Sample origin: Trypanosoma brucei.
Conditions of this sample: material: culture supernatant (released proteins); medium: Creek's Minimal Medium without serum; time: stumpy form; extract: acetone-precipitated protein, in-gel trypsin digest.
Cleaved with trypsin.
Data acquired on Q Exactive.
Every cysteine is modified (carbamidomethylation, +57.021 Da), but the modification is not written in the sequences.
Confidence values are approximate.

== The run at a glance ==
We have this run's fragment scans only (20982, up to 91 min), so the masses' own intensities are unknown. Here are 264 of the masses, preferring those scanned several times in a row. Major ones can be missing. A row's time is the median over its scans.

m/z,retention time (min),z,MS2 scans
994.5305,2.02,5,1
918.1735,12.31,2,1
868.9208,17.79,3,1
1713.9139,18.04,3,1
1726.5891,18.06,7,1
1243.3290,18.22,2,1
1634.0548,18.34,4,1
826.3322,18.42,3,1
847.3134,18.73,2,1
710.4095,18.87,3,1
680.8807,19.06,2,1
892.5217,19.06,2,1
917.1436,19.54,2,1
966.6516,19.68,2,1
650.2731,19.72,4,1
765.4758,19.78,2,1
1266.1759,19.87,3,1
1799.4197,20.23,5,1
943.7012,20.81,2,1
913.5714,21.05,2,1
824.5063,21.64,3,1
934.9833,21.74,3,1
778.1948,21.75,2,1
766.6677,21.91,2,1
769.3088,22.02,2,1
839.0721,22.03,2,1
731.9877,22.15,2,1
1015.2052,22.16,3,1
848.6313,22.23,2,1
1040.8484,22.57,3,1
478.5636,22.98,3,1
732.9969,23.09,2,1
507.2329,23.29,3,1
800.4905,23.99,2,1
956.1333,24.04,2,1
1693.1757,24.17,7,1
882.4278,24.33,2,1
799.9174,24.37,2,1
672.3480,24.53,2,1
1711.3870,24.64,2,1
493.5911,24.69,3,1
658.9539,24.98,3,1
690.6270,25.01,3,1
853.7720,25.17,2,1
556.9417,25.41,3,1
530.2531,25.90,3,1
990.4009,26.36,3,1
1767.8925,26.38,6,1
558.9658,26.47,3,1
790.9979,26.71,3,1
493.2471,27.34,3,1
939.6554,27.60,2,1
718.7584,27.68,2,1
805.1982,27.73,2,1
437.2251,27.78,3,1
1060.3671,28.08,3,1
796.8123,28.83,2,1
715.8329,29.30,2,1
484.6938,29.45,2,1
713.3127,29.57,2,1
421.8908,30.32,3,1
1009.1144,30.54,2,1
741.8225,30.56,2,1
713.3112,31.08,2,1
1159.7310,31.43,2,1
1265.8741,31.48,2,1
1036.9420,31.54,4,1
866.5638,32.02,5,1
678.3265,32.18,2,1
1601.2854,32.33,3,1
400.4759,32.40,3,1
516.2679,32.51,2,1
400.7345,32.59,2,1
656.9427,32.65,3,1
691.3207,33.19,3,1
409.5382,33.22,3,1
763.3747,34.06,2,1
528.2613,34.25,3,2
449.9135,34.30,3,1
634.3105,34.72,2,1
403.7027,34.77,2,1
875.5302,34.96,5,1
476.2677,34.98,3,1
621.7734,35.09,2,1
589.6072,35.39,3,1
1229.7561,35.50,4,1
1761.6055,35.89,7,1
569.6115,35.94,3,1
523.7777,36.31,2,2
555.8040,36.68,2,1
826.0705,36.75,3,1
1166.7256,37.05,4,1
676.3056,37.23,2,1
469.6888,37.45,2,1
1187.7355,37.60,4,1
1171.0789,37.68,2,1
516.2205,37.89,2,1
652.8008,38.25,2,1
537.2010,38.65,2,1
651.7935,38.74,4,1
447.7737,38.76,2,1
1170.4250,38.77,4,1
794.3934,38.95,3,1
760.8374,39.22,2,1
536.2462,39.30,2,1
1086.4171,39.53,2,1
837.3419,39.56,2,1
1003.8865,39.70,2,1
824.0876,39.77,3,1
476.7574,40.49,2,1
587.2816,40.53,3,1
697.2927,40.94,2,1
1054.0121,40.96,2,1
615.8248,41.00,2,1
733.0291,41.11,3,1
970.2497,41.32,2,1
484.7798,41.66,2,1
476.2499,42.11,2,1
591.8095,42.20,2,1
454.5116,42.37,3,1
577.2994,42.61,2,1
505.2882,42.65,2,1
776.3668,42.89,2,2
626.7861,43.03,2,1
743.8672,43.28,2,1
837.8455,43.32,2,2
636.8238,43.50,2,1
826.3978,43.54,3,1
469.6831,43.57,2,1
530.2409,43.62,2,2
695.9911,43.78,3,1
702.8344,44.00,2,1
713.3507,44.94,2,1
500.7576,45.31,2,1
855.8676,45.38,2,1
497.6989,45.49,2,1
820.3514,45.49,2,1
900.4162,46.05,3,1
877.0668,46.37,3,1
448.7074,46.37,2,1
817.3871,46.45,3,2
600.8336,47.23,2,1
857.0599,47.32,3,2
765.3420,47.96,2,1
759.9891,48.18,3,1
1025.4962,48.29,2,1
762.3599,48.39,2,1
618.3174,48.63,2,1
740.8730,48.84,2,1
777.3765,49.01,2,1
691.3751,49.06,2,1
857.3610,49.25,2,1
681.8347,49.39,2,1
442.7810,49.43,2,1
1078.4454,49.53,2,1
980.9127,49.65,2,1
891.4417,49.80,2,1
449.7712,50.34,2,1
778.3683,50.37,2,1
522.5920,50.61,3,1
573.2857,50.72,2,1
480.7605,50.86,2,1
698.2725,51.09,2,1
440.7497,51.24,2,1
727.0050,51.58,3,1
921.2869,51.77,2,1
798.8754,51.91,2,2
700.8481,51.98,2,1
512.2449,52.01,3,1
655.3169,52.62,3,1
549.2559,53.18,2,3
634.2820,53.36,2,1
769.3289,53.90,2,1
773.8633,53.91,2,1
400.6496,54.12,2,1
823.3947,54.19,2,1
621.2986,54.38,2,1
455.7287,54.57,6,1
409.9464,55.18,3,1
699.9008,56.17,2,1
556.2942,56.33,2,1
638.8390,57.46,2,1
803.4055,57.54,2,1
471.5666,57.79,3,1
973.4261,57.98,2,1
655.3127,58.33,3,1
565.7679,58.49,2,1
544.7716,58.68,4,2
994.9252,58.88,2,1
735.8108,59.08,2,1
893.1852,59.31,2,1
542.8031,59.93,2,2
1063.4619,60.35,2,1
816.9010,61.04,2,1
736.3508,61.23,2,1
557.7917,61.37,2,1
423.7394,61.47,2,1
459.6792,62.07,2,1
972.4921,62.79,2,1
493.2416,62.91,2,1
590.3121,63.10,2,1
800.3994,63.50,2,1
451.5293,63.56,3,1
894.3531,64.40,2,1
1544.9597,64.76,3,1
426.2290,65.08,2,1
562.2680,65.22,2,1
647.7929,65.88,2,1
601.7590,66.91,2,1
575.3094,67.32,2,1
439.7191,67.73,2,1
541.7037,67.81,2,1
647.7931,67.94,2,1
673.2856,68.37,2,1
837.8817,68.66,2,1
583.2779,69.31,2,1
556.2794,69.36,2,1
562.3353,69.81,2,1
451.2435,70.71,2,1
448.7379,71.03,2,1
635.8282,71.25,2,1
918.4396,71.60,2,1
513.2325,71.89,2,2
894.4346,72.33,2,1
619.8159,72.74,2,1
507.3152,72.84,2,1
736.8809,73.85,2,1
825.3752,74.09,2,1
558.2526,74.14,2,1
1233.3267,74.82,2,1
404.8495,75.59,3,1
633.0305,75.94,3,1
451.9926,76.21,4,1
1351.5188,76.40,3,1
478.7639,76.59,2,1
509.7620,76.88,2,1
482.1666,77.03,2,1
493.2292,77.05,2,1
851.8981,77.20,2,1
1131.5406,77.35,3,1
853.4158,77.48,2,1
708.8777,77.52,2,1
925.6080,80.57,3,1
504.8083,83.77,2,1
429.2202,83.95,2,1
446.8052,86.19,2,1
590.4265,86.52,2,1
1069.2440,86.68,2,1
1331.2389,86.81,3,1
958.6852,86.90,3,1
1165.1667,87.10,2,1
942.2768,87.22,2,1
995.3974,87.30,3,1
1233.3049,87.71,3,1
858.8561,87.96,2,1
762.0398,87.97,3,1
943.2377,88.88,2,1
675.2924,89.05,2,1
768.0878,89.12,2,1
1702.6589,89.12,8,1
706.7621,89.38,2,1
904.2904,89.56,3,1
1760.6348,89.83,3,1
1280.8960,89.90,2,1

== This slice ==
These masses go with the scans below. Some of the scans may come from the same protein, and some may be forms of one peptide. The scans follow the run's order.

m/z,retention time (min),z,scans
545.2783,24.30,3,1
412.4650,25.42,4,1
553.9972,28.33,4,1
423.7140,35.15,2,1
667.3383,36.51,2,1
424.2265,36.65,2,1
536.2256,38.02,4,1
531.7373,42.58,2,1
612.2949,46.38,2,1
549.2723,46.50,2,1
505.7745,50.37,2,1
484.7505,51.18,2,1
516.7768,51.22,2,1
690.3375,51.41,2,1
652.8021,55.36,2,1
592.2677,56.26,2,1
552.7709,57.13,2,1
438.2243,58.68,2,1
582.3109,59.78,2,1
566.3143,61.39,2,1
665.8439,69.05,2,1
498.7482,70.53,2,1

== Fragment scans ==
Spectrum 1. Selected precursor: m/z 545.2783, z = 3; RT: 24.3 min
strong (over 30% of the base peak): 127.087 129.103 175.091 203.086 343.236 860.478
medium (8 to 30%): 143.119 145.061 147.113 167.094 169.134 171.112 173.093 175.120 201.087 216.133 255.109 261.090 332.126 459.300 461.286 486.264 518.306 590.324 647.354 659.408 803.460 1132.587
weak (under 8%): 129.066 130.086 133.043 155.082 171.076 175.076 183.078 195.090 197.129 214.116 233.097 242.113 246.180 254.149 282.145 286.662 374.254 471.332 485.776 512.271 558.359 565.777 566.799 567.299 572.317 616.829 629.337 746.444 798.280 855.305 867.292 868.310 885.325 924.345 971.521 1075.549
Annotation: 175.091 a2, 129.103 y1-18, 860.478 y9, 203.086 b2, 343.236 y3, 332.126 b3, 147.113 y1, 1132.587 y12, 803.460 y8, 659.408 y6, 486.264 y10-17^2, 746.444 y7, 567.299 y12^2 isotope, 971.521 y10-17, 485.776 y10-18^2, 130.086 y1-17, 566.799 y12^2, 471.332 y4, 558.359 y5, 246.180 y2
Best candidate: AMEAVGSQGGSTSKPVK (0.99)

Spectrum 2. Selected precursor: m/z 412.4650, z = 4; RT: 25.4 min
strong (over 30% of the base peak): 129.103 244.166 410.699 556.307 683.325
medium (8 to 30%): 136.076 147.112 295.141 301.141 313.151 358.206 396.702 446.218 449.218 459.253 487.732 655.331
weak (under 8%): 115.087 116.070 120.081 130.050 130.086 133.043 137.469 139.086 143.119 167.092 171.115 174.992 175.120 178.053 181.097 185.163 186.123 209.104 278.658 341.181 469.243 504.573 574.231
Annotation: 683.325 b5, 129.103 y1-18, 244.166 y2, 410.699 b6^2, 556.307 y5, 487.732 b8-18^2, 655.331 a5, 446.218 b7^2, 449.218 b3, 147.112 y1, 136.076 imm. Y, 459.253 y4, 295.141 internal-PTN-18, 313.151 internal-PTN, 358.206 y3, 209.104 internal-HA, 278.658 y5^2, 130.086 y1-17, 130.050 b1, 341.181 y3-17
Best candidate: (+42.01)-SYRPHHATVPTNPK (0.99)

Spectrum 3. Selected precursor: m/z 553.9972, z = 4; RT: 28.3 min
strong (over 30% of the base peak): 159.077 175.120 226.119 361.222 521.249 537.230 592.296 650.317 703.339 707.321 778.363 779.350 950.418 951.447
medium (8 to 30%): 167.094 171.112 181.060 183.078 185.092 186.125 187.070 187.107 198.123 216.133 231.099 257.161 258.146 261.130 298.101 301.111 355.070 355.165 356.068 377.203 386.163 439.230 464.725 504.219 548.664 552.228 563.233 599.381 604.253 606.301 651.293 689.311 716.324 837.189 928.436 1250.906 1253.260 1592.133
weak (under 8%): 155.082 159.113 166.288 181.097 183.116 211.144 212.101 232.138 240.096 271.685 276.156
Annotation: 521.249 y4, 361.222 y3, 778.363 y7, 592.296 y5, 707.321 y6, 175.120 y1, 159.077 internal-GE-28, 703.339 b7, 216.133 b2, 604.253 b6, 187.070 internal-GE, 198.123 b2-18, 186.125 internal-KG, 689.311 y6-18, 504.219 y4-17, 231.099 internal-TE, 257.161 y2-17, 187.107 internal-SV, 261.130 y4^2, 159.113 internal-SV-28
Best candidate: SKGESDVKTEDEEADACSVR as its M+1 isotope (0.90)

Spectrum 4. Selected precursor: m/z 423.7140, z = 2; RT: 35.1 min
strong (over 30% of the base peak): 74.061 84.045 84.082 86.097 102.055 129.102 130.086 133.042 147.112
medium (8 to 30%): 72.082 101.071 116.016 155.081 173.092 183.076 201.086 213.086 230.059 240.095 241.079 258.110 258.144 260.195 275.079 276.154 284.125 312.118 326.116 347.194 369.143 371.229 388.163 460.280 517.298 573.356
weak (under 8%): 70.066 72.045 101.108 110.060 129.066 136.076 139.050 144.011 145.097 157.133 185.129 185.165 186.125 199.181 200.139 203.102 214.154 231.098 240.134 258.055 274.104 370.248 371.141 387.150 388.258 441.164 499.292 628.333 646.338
Annotation: 74.061 imm. T, 86.097 imm. L/I, 147.112 y1, 129.102 y1-18, 84.082 imm. K-17, 130.086 y1-17, 102.055 imm. E, 84.045 imm. E-18, 183.076 b2-18, 101.071 imm. Q, 260.195 y2, 201.086 b2, 517.298 y4, 312.118 b3-18, 173.092 a2, 371.229 y3-17, 499.292 y4-18, 72.045 a1, 646.338 y5, 441.164 b4-18, 388.258 y3, 628.333 y5-18, 387.150 internal-EEQ, 101.108 imm. K
Best candidate: (+27.99)-ATEEQLK (0.85)

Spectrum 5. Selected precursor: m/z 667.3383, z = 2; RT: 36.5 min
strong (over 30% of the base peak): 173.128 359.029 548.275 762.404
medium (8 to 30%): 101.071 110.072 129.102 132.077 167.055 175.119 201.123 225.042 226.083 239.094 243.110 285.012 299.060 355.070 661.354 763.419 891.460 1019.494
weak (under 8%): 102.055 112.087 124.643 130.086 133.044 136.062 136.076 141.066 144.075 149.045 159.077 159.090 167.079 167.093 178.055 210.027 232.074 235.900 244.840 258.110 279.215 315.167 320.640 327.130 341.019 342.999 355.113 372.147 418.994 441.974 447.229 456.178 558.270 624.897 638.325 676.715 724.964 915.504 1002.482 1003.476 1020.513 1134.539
Annotation: 173.128 a2, 762.404 y7, 548.275 y5, 891.460 y8, 175.119 y1, 661.354 y6, 201.123 b2, 101.071 imm. Q, 1019.494 y9, 447.229 y4, 372.147 internal-NQE, 1002.482 y9-17, 102.055 imm. E, 112.087 imm. R-17, 315.167 b3, 558.270 y10-18^2
Best candidate: SLNQETITSNAR (0.99)

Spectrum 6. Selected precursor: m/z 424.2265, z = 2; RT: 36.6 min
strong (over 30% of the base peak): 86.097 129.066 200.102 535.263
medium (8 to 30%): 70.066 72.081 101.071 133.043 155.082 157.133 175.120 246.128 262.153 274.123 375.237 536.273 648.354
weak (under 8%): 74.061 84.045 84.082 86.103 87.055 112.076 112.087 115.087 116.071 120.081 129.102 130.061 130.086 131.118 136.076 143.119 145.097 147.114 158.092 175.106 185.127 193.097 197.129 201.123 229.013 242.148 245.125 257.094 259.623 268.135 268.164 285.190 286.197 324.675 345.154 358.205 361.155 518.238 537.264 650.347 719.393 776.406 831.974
Annotation: 86.097 imm. L/I, 535.263 y4, 129.066 b2, 200.102 b3, 101.071 a2, 157.133 internal-AL-28, 375.237 y3, 175.120 y1, 648.354 y5, 246.128 internal-LC-28, 262.153 y2, 133.043 imm. C(cam), 274.123 internal-LC, 245.125 y2-17, 719.393 y6, 158.092 y1-17, 776.406 y7, 185.127 internal-AL, 518.238 y4-17, 268.135 y4^2, 201.123 internal-LS, 324.675 y5^2, 112.087 imm. R-17, 361.155 internal-CLS, 242.148 internal-GAL, 358.205 y3-17, 259.623 y4-17^2
Best candidate: AGALCLSR (0.99)

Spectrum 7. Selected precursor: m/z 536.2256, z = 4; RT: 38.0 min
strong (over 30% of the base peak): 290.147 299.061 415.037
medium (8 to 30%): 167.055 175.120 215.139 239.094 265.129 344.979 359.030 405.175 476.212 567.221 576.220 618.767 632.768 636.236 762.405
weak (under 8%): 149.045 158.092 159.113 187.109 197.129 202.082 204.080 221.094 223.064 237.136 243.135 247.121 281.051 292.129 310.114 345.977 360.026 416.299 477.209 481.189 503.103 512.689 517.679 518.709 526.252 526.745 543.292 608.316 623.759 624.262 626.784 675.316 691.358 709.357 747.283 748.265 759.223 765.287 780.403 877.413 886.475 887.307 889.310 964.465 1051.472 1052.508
Annotation: 290.147 y2, 576.220 b9^2, 175.120 y1, 636.236 y5, 476.212 y4, 405.175 y3, 567.221 b9-18^2, 265.129 b2, 632.768 b10^2, 237.136 a2, 765.287 y6, 247.121 b2-18, 158.092 y1-17, 747.283 y6-18, 310.114 y5-17^2, 624.262 b10-17^2, 518.709 b8^2, 623.759 b10-18^2, 748.265 y6-17, 481.189 b7-18^2
Best candidate: (+27.99)-VHKECCHGDLLECADDR (0.85)

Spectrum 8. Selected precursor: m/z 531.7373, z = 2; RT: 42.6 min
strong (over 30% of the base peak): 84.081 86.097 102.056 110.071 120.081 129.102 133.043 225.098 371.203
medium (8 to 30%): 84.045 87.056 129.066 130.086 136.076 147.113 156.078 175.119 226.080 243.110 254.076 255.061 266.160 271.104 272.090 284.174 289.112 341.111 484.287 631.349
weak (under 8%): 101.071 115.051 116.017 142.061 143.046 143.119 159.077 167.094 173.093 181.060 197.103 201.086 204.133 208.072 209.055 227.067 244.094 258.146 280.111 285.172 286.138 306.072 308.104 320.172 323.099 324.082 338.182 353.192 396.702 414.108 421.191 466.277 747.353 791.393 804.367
Annotation: 86.097 imm. L/I, 102.056 imm. E, 110.071 imm. H, 120.081 imm. F, 84.081 imm. K-17, 129.102 y1-18, 133.043 imm. C(cam), 225.098 internal-SH, 371.203 y3, 254.076 b2-18, 84.045 imm. E-18, 284.174 y2, 272.090 b2, 147.113 y1, 130.086 y1-17, 631.349 y5, 266.160 y2-18, 484.287 y4, 87.056 imm. N, 255.061 b2-17, 338.182 internal-LSH, 197.103 internal-SH-28, 143.046 b1, 244.094 a2, 353.192 y3-18, 791.393 y6, 115.051 a1, 466.277 y4-18, 421.191 internal-CFL, 414.108 b3-18, 320.172 internal-LSH-18
Best candidate: (+27.99)-NECFLSHK (0.85)

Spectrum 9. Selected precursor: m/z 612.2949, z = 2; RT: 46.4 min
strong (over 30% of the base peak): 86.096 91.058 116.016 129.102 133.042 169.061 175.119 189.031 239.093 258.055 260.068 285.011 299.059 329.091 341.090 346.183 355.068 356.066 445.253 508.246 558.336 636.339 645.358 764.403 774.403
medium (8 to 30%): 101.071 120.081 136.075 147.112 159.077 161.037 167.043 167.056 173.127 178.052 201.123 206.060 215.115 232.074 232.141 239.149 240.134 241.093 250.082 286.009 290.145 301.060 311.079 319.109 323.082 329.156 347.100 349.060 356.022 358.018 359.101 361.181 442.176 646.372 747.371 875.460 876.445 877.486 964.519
Annotation: 86.096 imm. L/I, 189.031 b1, 329.091 b3-18, 764.403 y6, 175.119 y1, 508.246 y4, 260.068 b2, 636.339 y5, 133.042 imm. C(cam), 347.100 b3, 361.181 y3, 877.486 y7, 232.074 a2, 747.371 y6-17, 120.081 imm. F, 319.109 a3, 964.519 y8, 101.071 imm. Q, 161.037 a1, 442.176 b4-18
Best candidate: (+27.99)-CASIQKFGER (0.75); alternatively (+27.99)-CASLQKFGER (0.10)
Mass alone cannot separate the I and L versions.

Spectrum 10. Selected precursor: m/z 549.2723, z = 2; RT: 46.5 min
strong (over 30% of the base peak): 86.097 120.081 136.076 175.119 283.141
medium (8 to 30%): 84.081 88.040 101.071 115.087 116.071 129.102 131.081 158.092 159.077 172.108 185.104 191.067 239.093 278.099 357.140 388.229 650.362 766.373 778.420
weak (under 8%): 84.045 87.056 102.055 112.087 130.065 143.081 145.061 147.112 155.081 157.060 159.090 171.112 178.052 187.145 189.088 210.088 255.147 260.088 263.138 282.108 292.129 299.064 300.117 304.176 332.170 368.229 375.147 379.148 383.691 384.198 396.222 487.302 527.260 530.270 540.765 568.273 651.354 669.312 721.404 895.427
Annotation: 136.076 imm. Y, 175.119 y1, 120.081 imm. F, 185.104 b1, 766.373 y6, 158.092 y1-17, 304.176 a2, 669.312 y5, 84.045 imm. E-18, 102.055 imm. E, 112.087 imm. R-17, 383.691 y6^2, 530.270 b4, 540.765 parent-17^2, 568.273 y4, 332.170 b2, 895.427 y7-18
Best candidate: (+27.99)-RFPTYTER (0.85)

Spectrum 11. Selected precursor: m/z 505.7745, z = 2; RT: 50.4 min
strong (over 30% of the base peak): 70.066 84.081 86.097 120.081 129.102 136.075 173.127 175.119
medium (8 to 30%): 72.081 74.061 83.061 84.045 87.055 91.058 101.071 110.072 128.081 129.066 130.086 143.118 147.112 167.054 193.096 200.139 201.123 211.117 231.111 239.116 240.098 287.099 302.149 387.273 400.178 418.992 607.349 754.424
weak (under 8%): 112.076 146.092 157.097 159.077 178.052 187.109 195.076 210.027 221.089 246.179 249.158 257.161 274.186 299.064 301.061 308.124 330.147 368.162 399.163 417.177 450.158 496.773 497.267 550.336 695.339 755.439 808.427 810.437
Annotation: 86.097 imm. L/I, 120.081 imm. F, 175.119 y1, 136.075 imm. Y, 72.081 imm. V, 84.045 imm. Q-17, 607.349 y5, 240.098 b2-17, 754.424 y6, 239.116 b2-18, 387.273 y3, 101.071 a1, 274.186 y2, 257.161 y2-17, 496.773 parent-18^2, 550.336 y4, 497.267 parent-17^2, 368.162 internal-FGY
Best candidate: QQFGYIVR (0.95)

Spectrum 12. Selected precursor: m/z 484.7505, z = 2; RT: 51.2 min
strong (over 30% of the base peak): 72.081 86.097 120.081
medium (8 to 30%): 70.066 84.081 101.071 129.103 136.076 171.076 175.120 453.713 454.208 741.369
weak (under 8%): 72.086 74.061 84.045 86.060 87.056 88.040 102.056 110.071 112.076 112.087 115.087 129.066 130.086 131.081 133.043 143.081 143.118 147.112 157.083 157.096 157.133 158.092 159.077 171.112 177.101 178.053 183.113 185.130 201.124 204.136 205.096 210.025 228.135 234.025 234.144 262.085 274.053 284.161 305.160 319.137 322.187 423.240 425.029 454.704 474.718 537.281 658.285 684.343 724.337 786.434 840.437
Annotation: 72.081 imm. V, 120.081 imm. F, 741.369 y6, 129.103 internal-VG-28, 175.120 y1, 101.071 a2, 129.066 b2, 537.281 y4, 143.118 internal-AV-28, 87.056 imm. N, 158.092 y1-17, 177.101 internal-GF-28, 684.343 y5, 322.187 y2, 423.240 y3, 74.061 imm. T, 228.135 b3, 724.337 y6-17, 840.437 y7, 112.087 imm. R-17, 157.096 internal-VG, 171.112 internal-AV, 205.096 internal-GF, 305.160 y2-17
Best candidate: GAVGFNTFR (0.99)

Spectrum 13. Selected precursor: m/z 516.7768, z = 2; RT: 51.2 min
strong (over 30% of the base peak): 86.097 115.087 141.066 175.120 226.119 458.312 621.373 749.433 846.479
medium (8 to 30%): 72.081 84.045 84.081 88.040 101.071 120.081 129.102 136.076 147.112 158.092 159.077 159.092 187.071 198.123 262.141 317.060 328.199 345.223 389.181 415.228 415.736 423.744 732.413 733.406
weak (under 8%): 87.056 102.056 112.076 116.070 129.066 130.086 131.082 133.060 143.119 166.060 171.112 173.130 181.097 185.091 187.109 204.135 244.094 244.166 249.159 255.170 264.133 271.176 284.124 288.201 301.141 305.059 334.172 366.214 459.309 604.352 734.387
Annotation: 621.373 y5, 226.119 internal-PQ, 86.097 imm. L/I, 749.433 y6, 458.312 y4, 175.120 y1, 846.479 y7, 198.123 internal-PQ-28, 345.223 y3, 732.413 y6-17, 159.077 a2, 101.071 imm. Q, 158.092 y1-17, 136.076 imm. Y, 389.181 internal-PQY, 423.744 y7^2, 187.071 b2, 415.228 y7-17^2, 88.040 imm. D, 84.045 imm. Q-17, 328.199 y3-17, 143.119 internal-LG-28, 604.352 y5-17, 271.176 y2-17, 171.112 internal-LG, 288.201 y2, 284.124 b3
Best candidate: ADPQYLGLR (0.99)

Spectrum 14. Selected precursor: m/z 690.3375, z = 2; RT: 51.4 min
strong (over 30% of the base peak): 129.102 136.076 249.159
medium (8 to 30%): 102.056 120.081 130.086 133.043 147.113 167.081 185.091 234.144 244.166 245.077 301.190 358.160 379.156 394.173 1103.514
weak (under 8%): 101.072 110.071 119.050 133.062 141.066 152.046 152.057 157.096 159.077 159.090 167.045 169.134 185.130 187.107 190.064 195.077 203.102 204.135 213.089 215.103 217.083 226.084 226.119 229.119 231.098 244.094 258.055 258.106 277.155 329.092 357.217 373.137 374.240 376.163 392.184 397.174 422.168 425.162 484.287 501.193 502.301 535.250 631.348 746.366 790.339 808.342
Annotation: 136.076 imm. Y, 249.159 a2, 129.102 y1-18, 147.113 y1, 102.056 imm. E, 130.086 y1-17, 1103.514 y9, 245.077 internal-DE, 358.160 internal-LDE, 217.083 internal-DE-28, 277.155 b2, 392.184 b3, 101.072 imm. Q, 501.193 internal-DEQQ, 631.348 y5, 746.366 y6, 357.217 y3-17, 229.119 internal-LD, 374.240 y3, 484.287 y4-18, 258.106 internal-EQ, 373.137 internal-DEQ, 502.301 y4
Best candidate: YLDELDEQQVK (0.99)

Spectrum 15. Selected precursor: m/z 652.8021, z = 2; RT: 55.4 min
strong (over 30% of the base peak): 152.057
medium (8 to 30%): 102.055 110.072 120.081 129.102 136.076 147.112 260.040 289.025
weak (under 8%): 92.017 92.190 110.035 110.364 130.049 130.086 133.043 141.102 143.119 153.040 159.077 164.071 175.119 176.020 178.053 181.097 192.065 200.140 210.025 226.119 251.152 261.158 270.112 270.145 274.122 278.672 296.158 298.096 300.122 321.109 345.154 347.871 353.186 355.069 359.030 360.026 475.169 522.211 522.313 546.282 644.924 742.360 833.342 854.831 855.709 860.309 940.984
Annotation: 129.102 y1-18, 136.076 imm. Y, 110.072 imm. H, 102.055 imm. E, 147.112 y1, 321.109 b2, 130.086 y1-17, 261.158 y2, 133.043 imm. C(cam), 860.309 b6, 164.071 a1, 742.360 y6, 192.065 b1
Best candidate: (+27.99)-YEIEHCLANK (0.70)

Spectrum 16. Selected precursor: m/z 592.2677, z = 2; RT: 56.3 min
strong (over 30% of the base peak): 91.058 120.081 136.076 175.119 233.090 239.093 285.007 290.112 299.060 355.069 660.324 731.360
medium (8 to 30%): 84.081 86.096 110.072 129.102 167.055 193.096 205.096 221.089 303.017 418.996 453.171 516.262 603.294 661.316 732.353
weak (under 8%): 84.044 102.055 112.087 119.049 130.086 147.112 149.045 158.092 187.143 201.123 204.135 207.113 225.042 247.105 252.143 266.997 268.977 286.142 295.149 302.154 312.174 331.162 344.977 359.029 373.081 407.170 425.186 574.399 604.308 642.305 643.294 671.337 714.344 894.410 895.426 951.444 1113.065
Annotation: 136.076 imm. Y, 290.112 b3, 120.081 imm. F, 731.360 y7, 660.324 y6, 233.090 b2, 175.119 y1, 193.096 internal-GY-28, 205.096 a2, 110.072 imm. H, 453.171 b4, 603.294 y5, 516.262 y4, 221.089 internal-GY, 894.410 y8, 643.294 y6-17, 295.149 y2-17, 312.174 y2, 158.092 y1-17, 951.444 y9, 714.344 y7-17, 112.087 imm. R-17, 302.154 y5^2, 642.305 y6-18
Best candidate: (+27.99)-GFGYAGSGFHR (0.85)

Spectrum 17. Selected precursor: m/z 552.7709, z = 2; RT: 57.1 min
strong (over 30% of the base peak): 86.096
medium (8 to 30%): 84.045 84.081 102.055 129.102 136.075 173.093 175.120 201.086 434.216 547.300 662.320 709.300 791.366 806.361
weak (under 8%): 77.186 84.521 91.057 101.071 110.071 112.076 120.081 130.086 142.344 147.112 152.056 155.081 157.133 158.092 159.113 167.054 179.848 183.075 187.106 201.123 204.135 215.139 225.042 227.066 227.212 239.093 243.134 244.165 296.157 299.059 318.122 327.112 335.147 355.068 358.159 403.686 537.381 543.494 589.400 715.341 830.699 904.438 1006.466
Annotation: 86.096 imm. L/I, 662.320 y5, 102.055 a1, 173.093 a2, 201.086 b2, 791.366 y6, 547.300 y4, 175.120 y1, 84.045 imm. E-18, 434.216 y3, 335.147 y2, 243.134 internal-LE, 318.122 y2-17, 183.075 b2-18, 358.159 internal-LED, 904.438 y7, 158.092 y1-17, 215.139 internal-LE-28, 296.157 b3-18
Best candidate: EALEDIVCR (0.99)

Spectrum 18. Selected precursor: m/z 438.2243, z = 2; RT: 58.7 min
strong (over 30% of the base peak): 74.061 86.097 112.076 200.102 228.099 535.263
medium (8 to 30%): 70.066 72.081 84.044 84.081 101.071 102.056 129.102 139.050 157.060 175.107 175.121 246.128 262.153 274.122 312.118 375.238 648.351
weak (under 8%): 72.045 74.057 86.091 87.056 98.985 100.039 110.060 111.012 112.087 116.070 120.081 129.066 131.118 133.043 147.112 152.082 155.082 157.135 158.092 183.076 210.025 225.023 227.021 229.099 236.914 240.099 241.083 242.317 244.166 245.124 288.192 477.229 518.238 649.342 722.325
Relative to scan 6, the neutral mass is about 28.00 Da heavier. The peaks in common include scan 6's y1, y2, y3, y4 and y5. Shifted by that mass: scan 6's b2 to 157.060, b3 to 228.099.
Annotation: 86.097 imm. L/I, 228.099 b3, 535.263 y4, 200.102 a3, 648.351 y5, 175.121 y1, 375.238 y3, 246.128 internal-LC-28, 274.122 internal-LC, 262.153 y2, 157.060 b2, 139.050 b2-18, 158.092 y1-17, 133.043 imm. C(cam), 245.124 y2-17, 100.039 b1, 129.066 a2, 518.238 y4-17, 112.087 imm. R-17, 72.045 a1
Best candidate: (+27.99)-AGALCLSR (0.90)

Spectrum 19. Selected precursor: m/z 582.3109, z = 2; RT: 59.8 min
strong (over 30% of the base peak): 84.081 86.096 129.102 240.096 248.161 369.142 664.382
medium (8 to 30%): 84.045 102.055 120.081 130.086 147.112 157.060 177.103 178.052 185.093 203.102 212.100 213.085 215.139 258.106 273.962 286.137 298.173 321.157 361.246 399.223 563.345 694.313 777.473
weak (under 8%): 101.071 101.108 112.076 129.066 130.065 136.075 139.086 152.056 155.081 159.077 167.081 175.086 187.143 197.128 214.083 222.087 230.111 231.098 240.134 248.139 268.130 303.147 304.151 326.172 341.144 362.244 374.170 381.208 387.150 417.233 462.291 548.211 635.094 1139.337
Annotation: 240.096 b3-18, 129.102 y1-18, 86.096 imm. L/I, 369.142 b4-18, 84.081 imm. K-17, 248.161 y2, 664.382 y6, 147.112 y1, 102.055 imm. E, 286.137 internal-TTT-18, 215.139 internal-IT, 157.060 b2, 130.086 y1-17, 777.473 y7, 258.106 b3, 203.102 internal-TT, 361.246 y3, 84.045 imm. E-18, 185.093 internal-TT-18, 213.085 internal-TE-18, 563.345 y5, 462.291 y4, 387.150 b4, 129.066 a2, 417.233 internal-ITTT, 304.151 internal-TTT, 231.098 internal-TE, 187.143 internal-IT-28, 230.111 a3, 197.128 internal-IT-18, 101.108 imm. K
Best candidate: (+27.99)-GATEITTTITK (0.85)

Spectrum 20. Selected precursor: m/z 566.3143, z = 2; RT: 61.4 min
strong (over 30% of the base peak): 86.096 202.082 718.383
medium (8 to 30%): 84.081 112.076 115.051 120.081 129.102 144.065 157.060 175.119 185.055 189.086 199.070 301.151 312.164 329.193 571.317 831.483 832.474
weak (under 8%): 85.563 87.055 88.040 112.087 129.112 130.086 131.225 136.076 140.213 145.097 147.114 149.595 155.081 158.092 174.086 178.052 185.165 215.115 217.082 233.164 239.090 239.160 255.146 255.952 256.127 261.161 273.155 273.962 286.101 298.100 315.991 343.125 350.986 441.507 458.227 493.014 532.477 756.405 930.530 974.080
Annotation: 202.082 b2, 86.096 imm. L/I, 718.383 y6, 329.193 y3, 301.151 b3, 831.483 y7, 571.317 y5, 185.055 b2-17, 312.164 y3-17, 175.119 y1, 120.081 imm. F, 233.164 internal-LF-28, 261.161 internal-LF, 458.227 y4, 255.146 y2-17, 174.086 a2, 273.155 a3, 158.092 y1-17, 930.530 y8, 155.081 internal-GP, 87.055 imm. N, 129.112 imm. R, 112.087 imm. R-17
Best candidate: SNVLFIEGPR (0.90)

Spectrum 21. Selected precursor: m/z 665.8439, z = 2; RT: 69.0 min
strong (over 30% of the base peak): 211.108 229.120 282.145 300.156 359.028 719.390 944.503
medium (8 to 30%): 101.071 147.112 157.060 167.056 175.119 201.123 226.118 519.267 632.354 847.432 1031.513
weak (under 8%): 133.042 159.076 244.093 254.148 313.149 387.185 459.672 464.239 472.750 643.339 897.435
Annotation: 944.503 y8, 211.108 b2-18, 282.145 b3-18, 719.390 y6, 300.156 b3, 229.120 b2, 226.118 internal-PQ, 175.119 y1, 847.432 y7, 1031.513 y9, 632.354 y5, 519.267 y4, 201.123 a2, 101.071 imm. Q, 472.750 y8^2, 313.149 internal-SPQ, 387.185 b4, 159.076 internal-AS, 133.042 imm. C(cam), 464.239 y8-17^2
Best candidate: (+27.99)-VTASPQSLCALR (0.90)

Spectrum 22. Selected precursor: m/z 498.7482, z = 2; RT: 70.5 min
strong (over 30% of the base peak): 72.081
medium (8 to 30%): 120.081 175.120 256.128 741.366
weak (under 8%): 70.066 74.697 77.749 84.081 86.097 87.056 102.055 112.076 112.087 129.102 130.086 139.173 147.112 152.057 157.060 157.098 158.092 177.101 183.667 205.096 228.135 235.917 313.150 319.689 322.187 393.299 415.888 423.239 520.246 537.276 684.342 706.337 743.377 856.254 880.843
Relative to scan 12, the neutral mass is about 28.00 Da heavier. Recurring here: that scan's y1, y2, y3, y4, y5 and y6. Moved by the same mass: that scan's b2 to 157.060, b3 to 256.128.
Annotation: 72.081 imm. V, 120.081 imm. F, 741.366 y6, 175.120 y1, 256.128 b3, 228.135 a3, 129.102 internal-VG-28, 537.276 y4, 313.150 b4, 157.060 b2, 177.101 internal-GF-28, 423.239 y3, 112.087 imm. R-17, 684.342 y5, 322.187 y2, 205.096 internal-GF, 520.246 y4-17, 158.092 y1-17, 87.056 imm. N, 157.098 internal-VG
Best candidate: (+27.99)-GAVGFNTFR (0.85)

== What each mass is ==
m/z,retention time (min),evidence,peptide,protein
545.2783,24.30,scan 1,AMEAVGSQGGSTSKPVK,Peptidyl-prolyl cis-trans isomerase (Q387G2)
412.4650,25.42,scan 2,(+42.01)-SYRPHHATVPTNPK,Peptidyl-prolyl cis-trans isomerase (Q387G2)
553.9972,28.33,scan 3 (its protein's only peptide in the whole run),SKGESDVKTEDEEADACSVR as its M+1 isotope,DNA sliding clamp PCNA (Q38F34) (rests on one peptide)
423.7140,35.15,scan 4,(+27.99)-ATEEQLK,"ALB of Bos taurus, a contaminant"
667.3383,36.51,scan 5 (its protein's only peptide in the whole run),SLNQETITSNAR,Glucosamine-6-phosphate isomerase (Q381A9) (rests on one peptide)
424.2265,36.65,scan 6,AGALCLSR,"A2M of Bos taurus, a contaminant"
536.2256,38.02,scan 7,(+27.99)-VHKECCHGDLLECADDR,"ALB of Bos taurus, a contaminant"
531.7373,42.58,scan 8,(+27.99)-NECFLSHK,"ALB of Bos taurus, a contaminant"
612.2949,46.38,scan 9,(+27.99)-CASIQKFGER (I or L uncertain),"ALB of Bos taurus, a contaminant"
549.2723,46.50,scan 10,(+27.99)-RFPTYTER,RNA-binding protein (Q382C8)
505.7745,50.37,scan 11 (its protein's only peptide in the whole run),QQFGYIVR,Tb07.13M20.130 (rests on one peptide)
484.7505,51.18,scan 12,GAVGFNTFR,40S ribosomal protein S6 (Q38CX3)
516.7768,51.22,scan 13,ADPQYLGLR,Malic enzyme (Q385M3)
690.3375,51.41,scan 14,YLDELDEQQVK,Tb07.28B13.500
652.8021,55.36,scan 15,(+27.99)-YEIEHCLANK (uncertain),"A2M of Bos taurus, a contaminant, if the peptide is right"
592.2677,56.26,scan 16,(+27.99)-GFGYAGSGFHR,Peptidyl-prolyl cis-trans isomerase (Q387G2)
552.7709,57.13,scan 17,EALEDIVCR,ARM-like helical domain-containing protein (Q4GZ52)
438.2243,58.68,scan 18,(+27.99)-AGALCLSR,"A2M of Bos taurus, a contaminant"
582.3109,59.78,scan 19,(+27.99)-GATEITTTITK,"A2M of Bos taurus, a contaminant"
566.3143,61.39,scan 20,SNVLFIEGPR,RNA-binding protein (Q382C8)
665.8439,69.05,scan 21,(+27.99)-VTASPQSLCALR,"A2M of Bos taurus, a contaminant"
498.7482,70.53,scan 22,(+27.99)-GAVGFNTFR,40S ribosomal protein S6 (Q38CX3)

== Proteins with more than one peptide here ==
- Scans 1, 2 and 16: 3 peptides of Peptidyl-prolyl cis-trans isomerase (Tb11.03.0250, Q387G2). These scans cover residues 2-15, 55-65 and 154-170 of its 177 residues.
- Scans 4, 7, 8 and 9: 4 peptides of Albumin (ALB, P02769, Bos taurus), a common contaminant. These scans cover residues 123-130, 223-232, 264-280 and 562-568 of its 607 residues.
- Scans 6, 18, 19 and 21: 3 peptides of Alpha-2-macroglobulin (A2M, Q7SIH1, Bos taurus), a common contaminant. These scans cover residues 339-349, 587-598 and 769-776 of its 1510 residues. Scan 15 may belong here too.
- Scans 10 and 20: 2 peptides of RNA-binding protein (Tb11.01.5680, Q382C8). These scans cover residues 330-337 and 438-447 of its 480 residues.